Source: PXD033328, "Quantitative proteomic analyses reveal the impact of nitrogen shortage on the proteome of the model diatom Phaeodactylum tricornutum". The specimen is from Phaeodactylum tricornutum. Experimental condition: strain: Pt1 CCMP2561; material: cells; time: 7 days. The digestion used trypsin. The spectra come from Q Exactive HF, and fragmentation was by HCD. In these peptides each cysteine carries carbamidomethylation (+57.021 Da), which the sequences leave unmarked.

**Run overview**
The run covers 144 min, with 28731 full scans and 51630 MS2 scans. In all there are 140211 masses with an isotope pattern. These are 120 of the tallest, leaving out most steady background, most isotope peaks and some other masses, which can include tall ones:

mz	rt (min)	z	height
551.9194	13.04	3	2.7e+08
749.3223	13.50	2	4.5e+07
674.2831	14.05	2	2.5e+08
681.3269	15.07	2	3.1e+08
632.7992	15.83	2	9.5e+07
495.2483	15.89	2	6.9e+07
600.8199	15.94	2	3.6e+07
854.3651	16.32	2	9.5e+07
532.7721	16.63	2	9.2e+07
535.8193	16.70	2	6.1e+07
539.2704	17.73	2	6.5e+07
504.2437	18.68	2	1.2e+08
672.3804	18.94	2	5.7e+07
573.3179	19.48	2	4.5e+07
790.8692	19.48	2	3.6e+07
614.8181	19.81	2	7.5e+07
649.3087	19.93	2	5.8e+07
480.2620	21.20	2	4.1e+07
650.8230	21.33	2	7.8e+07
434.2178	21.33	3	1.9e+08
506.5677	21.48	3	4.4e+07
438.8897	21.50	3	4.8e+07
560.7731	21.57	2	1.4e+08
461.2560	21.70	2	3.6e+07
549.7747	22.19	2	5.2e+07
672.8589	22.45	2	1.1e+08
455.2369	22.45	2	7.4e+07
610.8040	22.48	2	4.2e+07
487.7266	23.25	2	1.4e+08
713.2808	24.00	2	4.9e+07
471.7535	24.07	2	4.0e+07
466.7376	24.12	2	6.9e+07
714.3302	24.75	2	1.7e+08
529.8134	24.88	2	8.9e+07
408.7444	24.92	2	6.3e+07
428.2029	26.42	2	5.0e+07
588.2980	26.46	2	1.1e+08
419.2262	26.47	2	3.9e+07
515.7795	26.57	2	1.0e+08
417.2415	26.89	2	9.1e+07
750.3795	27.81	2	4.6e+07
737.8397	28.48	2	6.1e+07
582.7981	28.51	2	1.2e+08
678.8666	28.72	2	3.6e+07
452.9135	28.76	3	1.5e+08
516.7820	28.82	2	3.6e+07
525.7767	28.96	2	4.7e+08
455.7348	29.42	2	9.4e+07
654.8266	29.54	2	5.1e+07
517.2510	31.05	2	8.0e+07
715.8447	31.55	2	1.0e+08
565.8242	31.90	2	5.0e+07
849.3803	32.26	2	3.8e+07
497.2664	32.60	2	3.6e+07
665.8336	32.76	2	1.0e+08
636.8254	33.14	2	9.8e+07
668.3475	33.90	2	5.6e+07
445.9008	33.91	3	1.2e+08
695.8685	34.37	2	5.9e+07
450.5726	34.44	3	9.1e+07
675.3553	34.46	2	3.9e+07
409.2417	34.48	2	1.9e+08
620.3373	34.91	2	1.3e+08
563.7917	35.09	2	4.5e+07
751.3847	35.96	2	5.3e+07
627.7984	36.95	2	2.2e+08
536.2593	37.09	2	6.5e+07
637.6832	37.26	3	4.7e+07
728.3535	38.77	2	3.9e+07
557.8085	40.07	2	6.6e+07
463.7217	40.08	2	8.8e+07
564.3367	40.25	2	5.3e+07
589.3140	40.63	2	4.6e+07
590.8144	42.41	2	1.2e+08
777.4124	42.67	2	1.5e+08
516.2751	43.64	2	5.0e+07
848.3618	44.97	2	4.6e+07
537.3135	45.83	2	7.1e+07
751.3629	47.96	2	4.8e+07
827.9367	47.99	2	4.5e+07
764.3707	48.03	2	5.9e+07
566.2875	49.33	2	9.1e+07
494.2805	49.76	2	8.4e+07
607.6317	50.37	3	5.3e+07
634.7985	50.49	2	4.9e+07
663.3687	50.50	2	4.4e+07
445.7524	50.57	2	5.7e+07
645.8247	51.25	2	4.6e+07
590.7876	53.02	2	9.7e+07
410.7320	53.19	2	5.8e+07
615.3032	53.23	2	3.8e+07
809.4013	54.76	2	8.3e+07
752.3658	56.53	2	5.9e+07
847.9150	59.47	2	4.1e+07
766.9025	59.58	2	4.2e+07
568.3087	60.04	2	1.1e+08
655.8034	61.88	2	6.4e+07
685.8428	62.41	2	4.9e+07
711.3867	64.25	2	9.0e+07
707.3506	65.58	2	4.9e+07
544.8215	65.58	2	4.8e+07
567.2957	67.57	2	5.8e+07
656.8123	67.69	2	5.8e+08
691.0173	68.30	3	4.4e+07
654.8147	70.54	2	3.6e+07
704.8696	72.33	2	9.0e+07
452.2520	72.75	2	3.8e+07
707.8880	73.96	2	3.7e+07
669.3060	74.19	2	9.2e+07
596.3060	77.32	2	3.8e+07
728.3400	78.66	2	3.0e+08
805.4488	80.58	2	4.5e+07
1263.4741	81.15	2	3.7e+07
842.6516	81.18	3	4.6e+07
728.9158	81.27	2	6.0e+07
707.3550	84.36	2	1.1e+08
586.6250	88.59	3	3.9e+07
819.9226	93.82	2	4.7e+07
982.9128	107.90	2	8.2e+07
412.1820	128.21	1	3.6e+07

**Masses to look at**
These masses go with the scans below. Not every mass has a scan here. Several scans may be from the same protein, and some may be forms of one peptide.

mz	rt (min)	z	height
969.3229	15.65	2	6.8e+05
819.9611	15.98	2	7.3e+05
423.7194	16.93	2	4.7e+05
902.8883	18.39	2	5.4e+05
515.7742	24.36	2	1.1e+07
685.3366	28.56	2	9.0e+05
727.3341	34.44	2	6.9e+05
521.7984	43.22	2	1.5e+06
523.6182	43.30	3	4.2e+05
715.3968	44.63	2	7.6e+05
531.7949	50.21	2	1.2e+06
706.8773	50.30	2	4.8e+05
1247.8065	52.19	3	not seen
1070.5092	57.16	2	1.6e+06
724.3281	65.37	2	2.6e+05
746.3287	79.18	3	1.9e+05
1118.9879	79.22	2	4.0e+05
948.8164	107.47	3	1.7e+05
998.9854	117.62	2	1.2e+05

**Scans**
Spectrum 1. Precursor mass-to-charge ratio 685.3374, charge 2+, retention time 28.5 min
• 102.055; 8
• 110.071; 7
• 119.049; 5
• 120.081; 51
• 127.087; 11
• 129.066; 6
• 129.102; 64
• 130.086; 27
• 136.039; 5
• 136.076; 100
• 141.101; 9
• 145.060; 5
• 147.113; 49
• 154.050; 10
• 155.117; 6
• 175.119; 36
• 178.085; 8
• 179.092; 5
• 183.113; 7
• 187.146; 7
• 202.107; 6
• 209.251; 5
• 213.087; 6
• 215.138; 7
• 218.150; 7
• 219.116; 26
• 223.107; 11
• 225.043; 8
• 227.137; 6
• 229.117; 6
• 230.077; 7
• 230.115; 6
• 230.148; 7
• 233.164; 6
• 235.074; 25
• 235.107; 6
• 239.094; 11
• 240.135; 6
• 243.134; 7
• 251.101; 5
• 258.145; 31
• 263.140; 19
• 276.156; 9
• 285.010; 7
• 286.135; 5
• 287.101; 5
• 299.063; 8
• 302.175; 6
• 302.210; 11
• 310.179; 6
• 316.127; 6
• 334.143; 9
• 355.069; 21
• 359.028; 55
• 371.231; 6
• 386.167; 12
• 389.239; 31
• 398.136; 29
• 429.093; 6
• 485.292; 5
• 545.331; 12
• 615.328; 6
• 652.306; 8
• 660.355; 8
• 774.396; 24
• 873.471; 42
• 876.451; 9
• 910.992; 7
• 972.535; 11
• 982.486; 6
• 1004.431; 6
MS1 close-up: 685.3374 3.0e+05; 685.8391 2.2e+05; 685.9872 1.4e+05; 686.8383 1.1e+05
Interpretation: YSM[+15.9949]VVNDGVIEK
How sure: 99%
Source protein: Peroxiredoxin (PHATRDRAFT_22388, B7G6X0)
Ions assigned: 102.055 [imm(E)] | 129.102 [y1-H2O] | 130.086 [y1-NH3] | 136.076 [imm(Y)] | 147.113 [y1] | 223.107 [a2] | 251.101 [b2] | 258.145 [y2-H2O] | 276.156 [y2] | 287.101 [int NDG] | 334.143 [int SM[+15.9949]V] | 371.231 [y3-H2O] | 386.167 [int VNDG] | 389.239 [y3] | 398.136 [b3] | 545.331 [y5] | 660.355 [y6] | 774.396 [y7] | 873.471 [y8] | 972.535 [y9]

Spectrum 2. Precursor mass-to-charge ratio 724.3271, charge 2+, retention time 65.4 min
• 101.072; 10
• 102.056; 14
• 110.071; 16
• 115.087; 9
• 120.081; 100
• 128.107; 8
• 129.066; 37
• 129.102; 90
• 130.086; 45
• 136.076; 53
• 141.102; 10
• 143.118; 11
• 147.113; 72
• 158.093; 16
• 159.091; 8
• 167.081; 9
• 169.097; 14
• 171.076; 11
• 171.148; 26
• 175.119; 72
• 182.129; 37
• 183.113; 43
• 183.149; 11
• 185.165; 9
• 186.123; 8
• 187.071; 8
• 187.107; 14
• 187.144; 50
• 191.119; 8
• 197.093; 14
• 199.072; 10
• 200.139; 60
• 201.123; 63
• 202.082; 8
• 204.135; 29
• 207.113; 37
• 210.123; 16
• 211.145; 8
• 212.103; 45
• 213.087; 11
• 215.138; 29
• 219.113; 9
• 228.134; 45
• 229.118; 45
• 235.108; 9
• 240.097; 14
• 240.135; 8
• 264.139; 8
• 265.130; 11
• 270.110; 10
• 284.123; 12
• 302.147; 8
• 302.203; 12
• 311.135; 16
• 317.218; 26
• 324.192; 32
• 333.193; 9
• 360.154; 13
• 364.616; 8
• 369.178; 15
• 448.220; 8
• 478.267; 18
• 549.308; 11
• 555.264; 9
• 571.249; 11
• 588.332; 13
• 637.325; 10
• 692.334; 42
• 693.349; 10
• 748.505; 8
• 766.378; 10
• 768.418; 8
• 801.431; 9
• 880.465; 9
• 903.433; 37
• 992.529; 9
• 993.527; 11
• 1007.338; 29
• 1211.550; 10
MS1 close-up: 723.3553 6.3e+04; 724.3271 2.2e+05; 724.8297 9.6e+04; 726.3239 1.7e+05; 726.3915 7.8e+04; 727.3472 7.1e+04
Interpretation: VESNDPNPFDWK
How sure: 85%
Other possibilities: another sequence or form (15%)
Source protein: Peroxiredoxin (PHATRDRAFT_22388, B7G6X0)
Ions assigned: 102.056 [imm(E)] | 120.081 [imm(F)] | 129.102 [y1-H2O] | 130.086 [y1-NH3] | 147.113 [y1] | 159.091 [imm(W)] | 201.123 [a2] | 229.118 [b2] | 333.193 [y2] | 360.154 [int PFD] | 448.220 [y3] | 571.249 [int PNPFD] | 692.334 [y5] | 903.433 [y7]

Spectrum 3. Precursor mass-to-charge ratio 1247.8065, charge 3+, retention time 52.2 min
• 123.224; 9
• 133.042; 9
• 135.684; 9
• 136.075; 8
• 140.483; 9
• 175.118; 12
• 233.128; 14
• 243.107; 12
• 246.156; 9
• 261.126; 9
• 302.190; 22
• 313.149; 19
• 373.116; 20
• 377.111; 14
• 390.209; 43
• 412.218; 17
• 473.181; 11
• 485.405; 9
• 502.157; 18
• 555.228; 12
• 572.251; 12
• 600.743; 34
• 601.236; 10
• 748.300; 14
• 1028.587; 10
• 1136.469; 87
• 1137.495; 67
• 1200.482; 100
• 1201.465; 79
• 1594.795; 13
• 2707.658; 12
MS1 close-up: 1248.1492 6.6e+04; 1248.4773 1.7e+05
Interpretation: CDTPCDESWCTESGGQVCPTNVPYQCM[+15.9949]DGSAR via the M+1 peak
How sure: 40%
Other possibilities: CDTPCDESWCTESGGQVCPTN[+0.9840]VPYQCM[+15.9949]DGSAR (15%); another sequence or form (45%)
Source protein: Uncharacterized protein (PTTT1_LOCUS30638, A0A8J9TFL5), if the peptide is right
Ions assigned for the leading candidate: 133.042 [a1] | 136.075 [imm(Y)] | 175.118 [y1] | 243.107 [int GGQ] | 246.156 [y2] | 313.149 [int PTN] | 373.116 [int PCD] | 377.111 [b3] | 390.209 [y4] | 412.218 [int PTNV] | 473.181 [int CPTN] | 502.157 [int PCDE] | 600.743 [y10++] | 748.300 [y7-CH4SO] | 1200.482 [y10]

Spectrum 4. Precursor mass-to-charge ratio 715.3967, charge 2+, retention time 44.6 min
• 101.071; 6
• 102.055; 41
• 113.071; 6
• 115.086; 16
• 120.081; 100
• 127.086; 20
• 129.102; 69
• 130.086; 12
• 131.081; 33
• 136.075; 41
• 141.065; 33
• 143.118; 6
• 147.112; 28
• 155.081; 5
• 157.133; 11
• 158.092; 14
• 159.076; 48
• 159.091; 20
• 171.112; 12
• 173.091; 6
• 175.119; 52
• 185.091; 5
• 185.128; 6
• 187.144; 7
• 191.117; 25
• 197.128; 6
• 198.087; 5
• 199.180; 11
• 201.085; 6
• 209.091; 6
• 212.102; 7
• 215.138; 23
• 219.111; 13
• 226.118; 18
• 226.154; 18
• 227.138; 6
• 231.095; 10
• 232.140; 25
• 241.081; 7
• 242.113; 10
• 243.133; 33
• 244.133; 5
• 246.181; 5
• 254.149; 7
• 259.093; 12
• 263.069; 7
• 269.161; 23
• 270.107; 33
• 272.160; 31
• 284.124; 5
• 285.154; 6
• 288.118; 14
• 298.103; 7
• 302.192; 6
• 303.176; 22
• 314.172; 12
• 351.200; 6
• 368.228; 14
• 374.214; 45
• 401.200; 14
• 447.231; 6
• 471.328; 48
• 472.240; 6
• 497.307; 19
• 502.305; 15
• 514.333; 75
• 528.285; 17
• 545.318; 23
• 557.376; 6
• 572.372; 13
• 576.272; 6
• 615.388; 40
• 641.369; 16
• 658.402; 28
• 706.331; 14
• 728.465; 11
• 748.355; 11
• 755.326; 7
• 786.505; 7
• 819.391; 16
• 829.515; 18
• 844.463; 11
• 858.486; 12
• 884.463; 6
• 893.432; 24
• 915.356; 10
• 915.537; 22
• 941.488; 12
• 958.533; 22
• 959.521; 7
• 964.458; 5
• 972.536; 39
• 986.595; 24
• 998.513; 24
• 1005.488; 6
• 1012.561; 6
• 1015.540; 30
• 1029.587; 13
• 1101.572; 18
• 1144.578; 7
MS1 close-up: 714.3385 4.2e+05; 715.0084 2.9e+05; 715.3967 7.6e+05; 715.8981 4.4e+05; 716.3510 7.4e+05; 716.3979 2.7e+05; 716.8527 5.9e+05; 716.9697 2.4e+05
Interpretation: [+42.0106]-ALSSNKAGLAGSRR
How sure: 65%
Other possibilities: another sequence or form (35%)
Source protein: Transmembrane protein (PTTT1_LOCUS8215, A0A8J9S180), if the peptide is right
Ions assigned: 158.092 [y1-NH3] | 175.119 [y1] | 227.138 [b2] | 314.172 [b3] | 401.200 [b4] | 915.537 [y9] | 1012.561 [b11] | 1029.587 [y10]

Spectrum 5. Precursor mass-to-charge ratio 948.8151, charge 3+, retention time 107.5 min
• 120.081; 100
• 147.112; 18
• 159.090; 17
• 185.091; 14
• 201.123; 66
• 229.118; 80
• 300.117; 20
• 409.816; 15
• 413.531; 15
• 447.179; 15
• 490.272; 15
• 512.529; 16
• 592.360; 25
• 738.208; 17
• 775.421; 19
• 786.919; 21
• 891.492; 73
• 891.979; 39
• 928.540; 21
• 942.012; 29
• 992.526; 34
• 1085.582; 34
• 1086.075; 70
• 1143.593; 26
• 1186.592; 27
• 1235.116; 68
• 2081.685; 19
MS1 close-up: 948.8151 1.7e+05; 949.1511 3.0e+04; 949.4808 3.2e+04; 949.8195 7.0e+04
Interpretation: VEFPSDWTTPLSEGDRVPEVTLLTR
How sure: 90%
Source protein: a variant or close relative of Peroxiredoxin (PHATRDRAFT_22388, B7G6X0)
Ions assigned: 120.081 [imm(F)] | 159.090 [imm(W)] | 185.091 [int PS] | 201.123 [a2] | 229.118 [b2] | 300.117 [int PSD] | 592.360 [y10++] | 891.492 [y16++] | 928.540 [y8] | 942.012 [y17++] | 992.526 [y18++] | 1085.582 [y19++] | 1086.075 [y19++ 13C] | 1186.592 [y21++] | 1235.116 [y22++]

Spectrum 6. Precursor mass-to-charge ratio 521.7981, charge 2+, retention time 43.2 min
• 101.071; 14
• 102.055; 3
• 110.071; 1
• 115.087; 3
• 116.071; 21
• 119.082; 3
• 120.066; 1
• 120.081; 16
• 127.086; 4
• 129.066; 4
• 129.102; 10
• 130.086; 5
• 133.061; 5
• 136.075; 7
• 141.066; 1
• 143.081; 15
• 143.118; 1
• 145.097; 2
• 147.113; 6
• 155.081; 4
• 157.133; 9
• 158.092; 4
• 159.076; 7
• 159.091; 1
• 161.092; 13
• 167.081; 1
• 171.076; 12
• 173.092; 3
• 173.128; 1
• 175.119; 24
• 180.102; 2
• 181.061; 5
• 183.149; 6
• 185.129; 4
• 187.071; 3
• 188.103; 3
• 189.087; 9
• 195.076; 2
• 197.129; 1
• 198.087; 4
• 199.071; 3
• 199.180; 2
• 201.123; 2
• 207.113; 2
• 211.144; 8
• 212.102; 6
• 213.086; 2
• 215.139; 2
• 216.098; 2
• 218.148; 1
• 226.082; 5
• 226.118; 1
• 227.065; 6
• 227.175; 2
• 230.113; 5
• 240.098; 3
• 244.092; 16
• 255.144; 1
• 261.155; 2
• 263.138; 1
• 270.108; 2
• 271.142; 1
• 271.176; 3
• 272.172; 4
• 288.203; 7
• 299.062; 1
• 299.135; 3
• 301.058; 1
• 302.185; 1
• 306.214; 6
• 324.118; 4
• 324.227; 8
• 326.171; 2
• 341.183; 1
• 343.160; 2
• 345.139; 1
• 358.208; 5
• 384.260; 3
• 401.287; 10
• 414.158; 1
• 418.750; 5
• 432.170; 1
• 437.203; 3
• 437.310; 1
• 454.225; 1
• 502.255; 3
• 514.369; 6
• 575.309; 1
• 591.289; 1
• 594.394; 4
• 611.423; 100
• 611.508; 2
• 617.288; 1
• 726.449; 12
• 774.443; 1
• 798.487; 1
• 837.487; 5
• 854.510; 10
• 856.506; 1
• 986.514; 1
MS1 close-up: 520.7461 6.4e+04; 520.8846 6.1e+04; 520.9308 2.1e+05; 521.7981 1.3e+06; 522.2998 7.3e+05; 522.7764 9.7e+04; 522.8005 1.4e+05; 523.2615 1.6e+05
Interpretation: STQDPLLIR
How sure: 99%
Source protein: Uroporphyrinogen decarboxylase (HemE_2, B7FUT6)
Ions assigned: 101.071 [imm(Q)] | 158.092 [y1-NH3] | 161.092 [a2] | 171.076 [b2-H2O] | 175.119 [y1] | 183.149 [int PL-CO] | 189.087 [b2] | 199.180 [int LL-CO] | 211.144 [int PL] | 212.102 [int TQ-H2O] | 213.086 [int DP] | 216.098 [int QD-CO] | 227.175 [int LL] | 230.113 [int TQ] | 244.092 [int QD] | 271.176 [y2-NH3] | 288.203 [y2] | 299.135 [b3-H2O] | 306.214 [y5++] | 324.227 [int PLL] | 326.171 [int DPL] | 345.139 [int TQD] | 384.260 [y3-NH3] | 401.287 [y3] | 414.158 [b4-H2O] | 418.750 [y7-H2O++] | 432.170 [b4] | 437.310 [int PLLI] | 454.225 [int QDPL] | 514.369 [y4] | 594.394 [y5-NH3] | 611.423 [y5] | 726.449 [y6] | 837.487 [y7-NH3] | 854.510 [y7]

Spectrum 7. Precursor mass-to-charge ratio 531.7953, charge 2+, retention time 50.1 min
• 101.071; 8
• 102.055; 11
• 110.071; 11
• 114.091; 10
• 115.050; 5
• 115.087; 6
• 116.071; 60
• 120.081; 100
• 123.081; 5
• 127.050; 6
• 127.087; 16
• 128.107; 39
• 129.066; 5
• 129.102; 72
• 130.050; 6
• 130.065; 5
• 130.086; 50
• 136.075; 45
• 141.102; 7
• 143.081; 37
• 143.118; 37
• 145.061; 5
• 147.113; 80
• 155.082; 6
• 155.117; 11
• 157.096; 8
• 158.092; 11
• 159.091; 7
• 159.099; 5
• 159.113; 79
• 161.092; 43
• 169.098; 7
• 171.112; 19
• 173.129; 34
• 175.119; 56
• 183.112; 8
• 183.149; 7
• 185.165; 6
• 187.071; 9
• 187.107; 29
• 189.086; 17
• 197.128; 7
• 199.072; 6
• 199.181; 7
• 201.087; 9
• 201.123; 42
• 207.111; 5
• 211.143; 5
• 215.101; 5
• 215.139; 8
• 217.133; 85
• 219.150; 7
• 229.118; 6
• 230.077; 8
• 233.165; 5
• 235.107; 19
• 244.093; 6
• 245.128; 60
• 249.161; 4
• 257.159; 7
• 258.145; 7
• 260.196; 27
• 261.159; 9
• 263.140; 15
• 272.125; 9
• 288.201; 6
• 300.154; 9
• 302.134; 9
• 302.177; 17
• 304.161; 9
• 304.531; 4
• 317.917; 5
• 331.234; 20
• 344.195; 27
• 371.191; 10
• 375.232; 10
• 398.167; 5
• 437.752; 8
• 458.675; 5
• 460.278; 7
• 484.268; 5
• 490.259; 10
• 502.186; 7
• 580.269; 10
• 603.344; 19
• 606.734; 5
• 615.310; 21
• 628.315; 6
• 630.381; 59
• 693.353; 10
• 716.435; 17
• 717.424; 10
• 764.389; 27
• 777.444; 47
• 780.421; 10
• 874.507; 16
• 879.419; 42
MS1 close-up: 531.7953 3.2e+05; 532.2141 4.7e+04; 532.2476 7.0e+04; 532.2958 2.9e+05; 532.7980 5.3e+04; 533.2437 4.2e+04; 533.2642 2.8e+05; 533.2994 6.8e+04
Interpretation: STPFVAEALK
How sure: 99%
Source protein: Uroporphyrinogen decarboxylase (HemE_2, B7FUT6)
Ions assigned: 102.055 [imm(E)] | 120.081 [imm(F)] | 129.102 [y1-H2O] | 130.086 [y1-NH3] | 147.113 [y1] | 161.092 [a2] | 189.086 [b2] | 258.145 [a3] | 260.196 [y2] | 272.125 [int AEA] | 300.154 [int VAE] | 331.234 [y3] | 344.195 [int PFV] | 371.191 [int VAEA] | 437.752 [y8++] | 460.278 [y4] | 615.310 [int PFVAEA] | 630.381 [y6] | 777.444 [y7] | 874.507 [y8]

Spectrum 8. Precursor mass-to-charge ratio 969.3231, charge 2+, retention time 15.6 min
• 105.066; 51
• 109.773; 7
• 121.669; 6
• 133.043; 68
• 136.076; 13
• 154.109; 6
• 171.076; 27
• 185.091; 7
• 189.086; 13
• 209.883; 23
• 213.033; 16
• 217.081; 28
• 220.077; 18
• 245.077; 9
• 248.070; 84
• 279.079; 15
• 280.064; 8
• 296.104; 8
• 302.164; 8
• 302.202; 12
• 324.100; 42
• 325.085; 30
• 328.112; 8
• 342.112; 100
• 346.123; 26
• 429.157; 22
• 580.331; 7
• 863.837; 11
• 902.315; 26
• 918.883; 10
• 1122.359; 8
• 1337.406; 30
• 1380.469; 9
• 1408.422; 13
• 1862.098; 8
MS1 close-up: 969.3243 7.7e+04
Interpretation: TDETTCGHCCDATSCY
How sure: 90%
Source protein: Uncharacterized protein (PTTT1_LOCUS30638, A0A8J9TFL5)
Ions assigned: 133.043 [imm(C(cam))] | 136.076 [imm(Y)] | 189.086 [a2] | 217.081 [b2] | 324.100 [y2-H2O] | 328.112 [b3-H2O] | 342.112 [y2] | 346.123 [b3] | 429.157 [b4-H2O] | 902.315 [b8] | 1337.406 [b11] | 1408.422 [b12]

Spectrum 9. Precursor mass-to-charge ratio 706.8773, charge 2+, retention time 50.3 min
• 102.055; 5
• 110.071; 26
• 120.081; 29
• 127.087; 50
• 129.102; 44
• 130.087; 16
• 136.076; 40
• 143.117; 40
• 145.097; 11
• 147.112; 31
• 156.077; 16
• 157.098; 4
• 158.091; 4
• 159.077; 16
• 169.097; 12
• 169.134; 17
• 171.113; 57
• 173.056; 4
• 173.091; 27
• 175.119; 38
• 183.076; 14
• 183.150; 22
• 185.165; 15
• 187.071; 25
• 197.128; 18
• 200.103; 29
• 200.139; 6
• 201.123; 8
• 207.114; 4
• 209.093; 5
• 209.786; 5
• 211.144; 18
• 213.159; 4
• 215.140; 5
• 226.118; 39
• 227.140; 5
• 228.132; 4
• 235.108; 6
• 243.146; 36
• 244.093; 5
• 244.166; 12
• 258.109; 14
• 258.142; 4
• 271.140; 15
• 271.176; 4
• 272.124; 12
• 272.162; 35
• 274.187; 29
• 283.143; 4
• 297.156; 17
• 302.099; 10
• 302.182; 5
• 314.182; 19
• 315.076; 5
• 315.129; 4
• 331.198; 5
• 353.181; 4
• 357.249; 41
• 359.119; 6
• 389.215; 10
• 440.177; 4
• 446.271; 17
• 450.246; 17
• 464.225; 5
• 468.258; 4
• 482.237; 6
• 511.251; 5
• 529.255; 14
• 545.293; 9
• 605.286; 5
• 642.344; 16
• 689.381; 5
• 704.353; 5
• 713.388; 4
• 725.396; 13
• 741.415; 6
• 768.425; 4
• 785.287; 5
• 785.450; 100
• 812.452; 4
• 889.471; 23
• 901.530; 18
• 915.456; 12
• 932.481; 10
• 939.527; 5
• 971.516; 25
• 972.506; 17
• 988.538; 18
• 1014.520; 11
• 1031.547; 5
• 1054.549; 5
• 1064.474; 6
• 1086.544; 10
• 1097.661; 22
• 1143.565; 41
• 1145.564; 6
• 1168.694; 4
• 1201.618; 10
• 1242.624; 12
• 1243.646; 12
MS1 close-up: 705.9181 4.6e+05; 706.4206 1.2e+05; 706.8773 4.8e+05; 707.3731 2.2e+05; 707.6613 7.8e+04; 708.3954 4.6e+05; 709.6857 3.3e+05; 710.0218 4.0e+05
Interpretation: VAVGDGEPIESALR
How sure: 90%
Source protein: 30S ribosomal protein S21 (PTTT1_LOCUS4086, A0A8J9S2B3)
Ions assigned: 102.055 [imm(E)] | 143.117 [a2] | 158.091 [y1-NH3] | 171.113 [b2] | 175.119 [y1] | 228.132 [int AVG] | 271.176 [y2-NH3] | 272.124 [int VGD] | 272.162 [int SAL] | 302.099 [int DGE] | 359.119 [int GDGE] | 446.271 [y4] | 768.425 [y7-NH3] | 785.450 [y7] | 971.516 [y9] | 1086.544 [y10] | 1143.565 [y11] | 1242.624 [y12]

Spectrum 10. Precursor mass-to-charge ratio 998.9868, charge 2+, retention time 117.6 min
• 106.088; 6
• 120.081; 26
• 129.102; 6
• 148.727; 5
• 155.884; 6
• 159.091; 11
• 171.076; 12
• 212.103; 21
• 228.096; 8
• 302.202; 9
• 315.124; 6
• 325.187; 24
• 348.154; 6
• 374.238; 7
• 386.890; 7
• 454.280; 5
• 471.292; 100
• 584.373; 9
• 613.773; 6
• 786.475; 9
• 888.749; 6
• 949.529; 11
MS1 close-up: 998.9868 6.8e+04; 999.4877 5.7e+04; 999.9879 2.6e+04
Interpretation: SGTSWDDWLYTTLPNLK
How sure: 90%
Source protein: Flavodoxin-like domain-containing protein (PTTT1_LOCUS35102, A0A8J9X989)
Ions assigned: 129.102 [y1-H2O] | 159.091 [imm(W)] | 212.103 [int PN] | 228.096 [b3-H2O] | 315.124 [b4-H2O] | 325.187 [int LPN] | 374.238 [y3] | 471.292 [y4] | 584.373 [y5] | 786.475 [y7] | 949.529 [y8]

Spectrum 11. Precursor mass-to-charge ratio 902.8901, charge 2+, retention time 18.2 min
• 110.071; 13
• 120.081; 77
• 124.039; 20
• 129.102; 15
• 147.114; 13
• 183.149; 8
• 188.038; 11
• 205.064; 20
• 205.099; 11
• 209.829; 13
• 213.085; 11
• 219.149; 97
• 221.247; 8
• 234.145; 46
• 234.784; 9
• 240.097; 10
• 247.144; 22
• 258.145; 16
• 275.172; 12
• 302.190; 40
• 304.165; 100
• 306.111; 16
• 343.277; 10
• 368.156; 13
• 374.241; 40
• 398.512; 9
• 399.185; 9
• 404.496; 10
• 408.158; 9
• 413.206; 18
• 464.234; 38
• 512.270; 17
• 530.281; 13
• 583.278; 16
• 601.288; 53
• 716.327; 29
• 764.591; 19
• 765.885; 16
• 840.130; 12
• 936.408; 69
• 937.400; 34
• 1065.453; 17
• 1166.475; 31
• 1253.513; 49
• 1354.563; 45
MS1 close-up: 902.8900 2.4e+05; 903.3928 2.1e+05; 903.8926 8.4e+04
Interpretation: VFGM[+15.9949]TSTEGYDHTESK
How sure: 99%
Source protein: Flavodoxin-like domain-containing protein (PTTT1_LOCUS35102, A0A8J9X989)
Ions assigned: 110.071 [imm(H)] | 120.081 [imm(F)] | 129.102 [y1-H2O] | 147.114 [y1] | 205.064 [int GM[+15.9949]] | 205.099 [int FG] | 219.149 [a2] | 234.145 [y2] | 247.144 [b2] | 304.165 [b3] | 306.111 [int GM[+15.9949]T] | 368.156 [int HTE] | 464.234 [y4] | 583.278 [y5-H2O] | 601.288 [y5] | 716.327 [y6] | 936.408 [y8] | 1065.453 [y9] | 1166.475 [y10] | 1253.513 [y11] | 1354.563 [y12]

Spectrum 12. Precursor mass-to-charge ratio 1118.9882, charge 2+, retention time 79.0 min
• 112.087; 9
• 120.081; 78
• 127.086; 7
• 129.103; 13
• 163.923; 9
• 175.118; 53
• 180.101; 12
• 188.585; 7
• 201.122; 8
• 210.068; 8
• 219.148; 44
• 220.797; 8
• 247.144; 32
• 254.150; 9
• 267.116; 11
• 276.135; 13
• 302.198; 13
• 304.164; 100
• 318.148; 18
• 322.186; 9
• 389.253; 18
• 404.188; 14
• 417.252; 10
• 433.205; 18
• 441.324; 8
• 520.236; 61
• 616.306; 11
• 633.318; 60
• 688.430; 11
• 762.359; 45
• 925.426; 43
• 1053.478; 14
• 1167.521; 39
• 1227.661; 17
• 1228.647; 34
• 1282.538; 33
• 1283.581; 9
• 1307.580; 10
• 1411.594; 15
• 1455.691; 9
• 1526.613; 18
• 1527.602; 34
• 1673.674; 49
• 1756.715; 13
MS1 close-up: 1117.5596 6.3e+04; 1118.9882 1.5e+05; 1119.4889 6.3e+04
Interpretation: FVGLM[+15.9949]FDEDNQYELSEER
How sure: 99%
Source protein: Flavodoxin-like domain-containing protein (PTTT1_LOCUS35102, A0A8J9X989)
Ions assigned: 112.087 [imm(R-NH3)] | 120.081 [imm(F)] | 175.118 [y1] | 201.122 [int LS] | 219.148 [a2] | 247.144 [b2] | 304.164 [b3] | 318.148 [int GLM[+15.9949]] | 389.253 [a4] | 417.252 [b4] | 433.205 [y3] | 520.236 [y4] | 633.318 [y5] | 762.359 [y6] | 925.426 [y7] | 1053.478 [y8] | 1167.521 [y9] | 1282.538 [y10] | 1411.594 [y11] | 1526.613 [y12] | 1673.674 [y13] | 1756.715 [y14-CH4SO]

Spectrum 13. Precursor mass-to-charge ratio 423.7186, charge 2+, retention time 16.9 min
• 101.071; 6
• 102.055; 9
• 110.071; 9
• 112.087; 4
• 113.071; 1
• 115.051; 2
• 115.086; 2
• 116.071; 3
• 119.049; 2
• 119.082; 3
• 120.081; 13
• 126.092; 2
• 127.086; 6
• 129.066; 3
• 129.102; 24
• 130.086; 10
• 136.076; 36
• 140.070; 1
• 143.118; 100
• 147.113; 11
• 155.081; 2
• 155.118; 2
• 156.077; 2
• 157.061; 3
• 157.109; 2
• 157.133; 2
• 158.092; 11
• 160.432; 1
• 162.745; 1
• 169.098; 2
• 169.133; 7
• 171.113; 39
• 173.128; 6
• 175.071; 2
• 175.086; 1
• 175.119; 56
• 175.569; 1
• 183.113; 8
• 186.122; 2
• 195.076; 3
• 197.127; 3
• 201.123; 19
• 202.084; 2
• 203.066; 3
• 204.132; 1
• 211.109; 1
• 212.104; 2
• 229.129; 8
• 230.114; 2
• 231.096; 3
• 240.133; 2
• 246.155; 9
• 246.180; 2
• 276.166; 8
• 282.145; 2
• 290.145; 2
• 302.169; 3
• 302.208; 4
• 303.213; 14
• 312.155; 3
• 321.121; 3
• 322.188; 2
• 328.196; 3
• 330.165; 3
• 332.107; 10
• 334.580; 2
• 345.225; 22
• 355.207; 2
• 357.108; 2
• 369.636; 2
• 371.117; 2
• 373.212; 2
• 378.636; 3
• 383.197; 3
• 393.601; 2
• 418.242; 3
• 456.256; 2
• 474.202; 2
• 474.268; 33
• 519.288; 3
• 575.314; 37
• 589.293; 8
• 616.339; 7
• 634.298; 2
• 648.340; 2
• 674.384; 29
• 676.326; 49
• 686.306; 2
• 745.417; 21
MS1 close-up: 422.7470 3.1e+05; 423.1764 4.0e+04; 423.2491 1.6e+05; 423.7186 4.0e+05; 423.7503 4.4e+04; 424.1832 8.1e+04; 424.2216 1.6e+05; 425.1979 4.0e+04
Interpretation: AVSDALDR
How sure: 75%
Other possibilities: another sequence or form (25%)
Source protein: Kinesin family-like protein (Pt-KIF13, B7G973), if the peptide is right
Ions assigned: 112.087 [imm(R-NH3)] | 143.118 [a2] | 157.109 [y1-H2O] | 158.092 [y1-NH3] | 171.113 [b2] | 175.119 [y1] | 240.133 [b3-H2O] | 290.145 [y2] | 456.256 [y4-H2O] | 474.268 [y4] | 589.293 [y5] | 676.326 [y6]
Probably mixed in: VAVTEVAR/2 at m/z 422.75, with 246.155 [y2] | 345.225 [y3] | 575.314 [y5] | 674.384 [y6] | 745.417 [y7]

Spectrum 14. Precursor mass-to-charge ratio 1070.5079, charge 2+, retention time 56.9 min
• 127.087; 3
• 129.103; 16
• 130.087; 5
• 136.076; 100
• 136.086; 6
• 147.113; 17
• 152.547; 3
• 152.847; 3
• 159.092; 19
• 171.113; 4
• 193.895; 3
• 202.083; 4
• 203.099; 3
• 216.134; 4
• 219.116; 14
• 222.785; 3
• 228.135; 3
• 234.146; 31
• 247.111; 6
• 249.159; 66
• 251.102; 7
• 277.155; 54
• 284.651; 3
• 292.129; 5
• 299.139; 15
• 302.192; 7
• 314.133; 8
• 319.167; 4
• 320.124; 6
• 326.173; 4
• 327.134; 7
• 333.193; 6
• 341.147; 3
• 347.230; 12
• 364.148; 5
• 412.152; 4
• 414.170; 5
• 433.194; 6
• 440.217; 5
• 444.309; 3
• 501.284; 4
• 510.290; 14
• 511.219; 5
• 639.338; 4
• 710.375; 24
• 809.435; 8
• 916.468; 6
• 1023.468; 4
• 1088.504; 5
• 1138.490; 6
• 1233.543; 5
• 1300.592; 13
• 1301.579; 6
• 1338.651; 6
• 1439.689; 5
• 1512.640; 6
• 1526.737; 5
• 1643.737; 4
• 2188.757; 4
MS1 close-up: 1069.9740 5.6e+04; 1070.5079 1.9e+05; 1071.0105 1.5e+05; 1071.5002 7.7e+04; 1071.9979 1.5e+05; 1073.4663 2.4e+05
Interpretation: IYYSSSTGNTEQVAEYISK
How sure: 99%
Source protein: Flavodoxin-like domain-containing protein (PTTT1_LOCUS35102, A0A8J9X989)
Ions assigned: 129.103 [y1-H2O] | 130.087 [y1-NH3] | 136.076 [imm(Y)] | 147.113 [y1] | 171.113 [int VA] | 216.134 [y2-H2O] | 228.135 [int QV] | 234.146 [y2] | 249.159 [a2] | 251.102 [int YS] | 277.155 [b2] | 299.139 [int YY-CO] | 327.134 [int YY] | 347.230 [y3] | 364.148 [int AEY] | 440.217 [b3] | 510.290 [y4] | 639.338 [y5] | 710.375 [y6] | 809.435 [y7] | 1338.651 [y12] | 1439.689 [y13] | 1526.737 [y14]

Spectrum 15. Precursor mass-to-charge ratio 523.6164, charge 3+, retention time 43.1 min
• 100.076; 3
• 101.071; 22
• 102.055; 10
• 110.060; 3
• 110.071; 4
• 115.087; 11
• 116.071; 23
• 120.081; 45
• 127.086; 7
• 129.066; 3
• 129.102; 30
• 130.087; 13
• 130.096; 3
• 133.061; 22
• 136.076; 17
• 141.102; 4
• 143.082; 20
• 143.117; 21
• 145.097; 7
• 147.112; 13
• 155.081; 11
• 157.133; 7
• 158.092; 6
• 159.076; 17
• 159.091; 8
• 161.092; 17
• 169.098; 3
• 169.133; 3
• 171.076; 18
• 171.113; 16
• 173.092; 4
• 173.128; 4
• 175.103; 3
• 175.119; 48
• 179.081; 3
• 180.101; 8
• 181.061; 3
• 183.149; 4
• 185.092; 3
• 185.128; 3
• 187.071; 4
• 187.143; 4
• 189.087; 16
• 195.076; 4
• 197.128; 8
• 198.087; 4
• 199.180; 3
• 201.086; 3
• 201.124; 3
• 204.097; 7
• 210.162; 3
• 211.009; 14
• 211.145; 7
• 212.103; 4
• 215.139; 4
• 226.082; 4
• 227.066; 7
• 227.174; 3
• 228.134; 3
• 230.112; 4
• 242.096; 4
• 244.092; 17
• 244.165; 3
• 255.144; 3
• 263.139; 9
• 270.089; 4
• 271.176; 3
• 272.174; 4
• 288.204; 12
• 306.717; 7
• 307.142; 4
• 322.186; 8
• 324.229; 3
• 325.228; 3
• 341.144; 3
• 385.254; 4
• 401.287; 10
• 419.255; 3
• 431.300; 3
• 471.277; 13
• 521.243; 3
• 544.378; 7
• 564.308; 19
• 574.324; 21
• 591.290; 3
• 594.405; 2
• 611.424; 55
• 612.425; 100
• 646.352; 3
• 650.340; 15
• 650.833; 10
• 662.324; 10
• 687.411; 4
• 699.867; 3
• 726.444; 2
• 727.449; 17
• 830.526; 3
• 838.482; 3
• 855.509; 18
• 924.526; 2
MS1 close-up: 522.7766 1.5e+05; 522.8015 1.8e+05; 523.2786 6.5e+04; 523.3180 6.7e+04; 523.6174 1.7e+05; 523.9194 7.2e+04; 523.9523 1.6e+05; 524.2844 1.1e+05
Interpretation: VAVGDGEPIESALRR
How sure: 90%
Source protein: 30S ribosomal protein S21 (PTTT1_LOCUS4086, A0A8J9S2B3)
Ions assigned: 102.055 [imm(E)] | 143.117 [a2] | 158.092 [y1-NH3] | 171.113 [b2] | 175.119 [y1] | 471.277 [y8++] | 564.308 [y10++] | 650.340 [y12++] | 699.867 [y13++] | 924.526 [y8-NH3]

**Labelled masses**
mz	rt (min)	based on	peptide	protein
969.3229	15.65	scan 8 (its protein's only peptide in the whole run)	TDETTCGHCCDATSCY	Uncharacterized protein (A0A8J9TFL5) (rests on one peptide)
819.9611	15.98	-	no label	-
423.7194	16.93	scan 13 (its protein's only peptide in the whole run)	AVSDALDR (uncertain)	Pt-KIF13, if the peptide is right (rests on one peptide)
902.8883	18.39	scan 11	VFGM[+15.9949]TSTEGYDHTESK	Flavodoxin-like domain-containing protein (A0A8J9X989)
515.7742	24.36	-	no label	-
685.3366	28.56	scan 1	YSM[+15.9949]VVNDGVIEK	Peroxiredoxin (B7G6X0)
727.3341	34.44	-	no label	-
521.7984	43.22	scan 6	STQDPLLIR	Uroporphyrinogen decarboxylase (B7FUT6)
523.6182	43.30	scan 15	VAVGDGEPIESALRR	30S ribosomal protein S21 (A0A8J9S2B3)
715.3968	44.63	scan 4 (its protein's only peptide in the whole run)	[+42.0106]-ALSSNKAGLAGSRR (uncertain)	Transmembrane protein (A0A8J9S180), if the peptide is right (rests on one peptide)
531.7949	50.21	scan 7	STPFVAEALK	Uroporphyrinogen decarboxylase (B7FUT6)
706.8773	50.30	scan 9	VAVGDGEPIESALR	30S ribosomal protein S21 (A0A8J9S2B3)
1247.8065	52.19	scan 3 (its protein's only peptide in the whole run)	CDTPCDESWCTESGGQVCPTNVPYQCM[+15.9949]DGSAR via the M+1 peak (only a guess)	Uncharacterized protein (A0A8J9TFL5), if the peptide is right (rests on one peptide)
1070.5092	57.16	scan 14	IYYSSSTGNTEQVAEYISK	Flavodoxin-like domain-containing protein (A0A8J9X989)
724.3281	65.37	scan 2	VESNDPNPFDWK	Peroxiredoxin (B7G6X0)
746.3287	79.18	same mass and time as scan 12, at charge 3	FVGLM[+15.9949]FDEDNQYELSEER	Flavodoxin-like domain-containing protein (A0A8J9X989)
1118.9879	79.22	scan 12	FVGLM[+15.9949]FDEDNQYELSEER	Flavodoxin-like domain-containing protein (A0A8J9X989)
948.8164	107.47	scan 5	VEFPSDWTTPLSEGDRVPEVTLLTR	a variant or close relative of Peroxiredoxin (B7G6X0)
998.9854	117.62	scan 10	SGTSWDDWLYTTLPNLK	Flavodoxin-like domain-containing protein (A0A8J9X989)

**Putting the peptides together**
- Scans 1, 2 and 5: 3 peptides of Peroxiredoxin (PHATRDRAFT_22388, B7G6X0) or of its close relatives.
- Scans 6 and 7: 2 peptides of Uroporphyrinogen decarboxylase (HemE_2, B7FUT6). These scans cover residues 55-63 and 171-180 of its 409 residues.
- Scans 9 and 15: 2 peptides of 30S ribosomal protein S21 (PTTT1_LOCUS4086, A0A8J9S2B3). These scans cover residues 13-27 of its 60 residues.
- Scans 10, 11, 12 and 14: 4 peptides of Flavodoxin-like domain-containing protein (PTTT1_LOCUS35102, A0A8J9X989). These scans cover residues 41-59, 99-115, 154-169 and 176-193 of its 207 residues.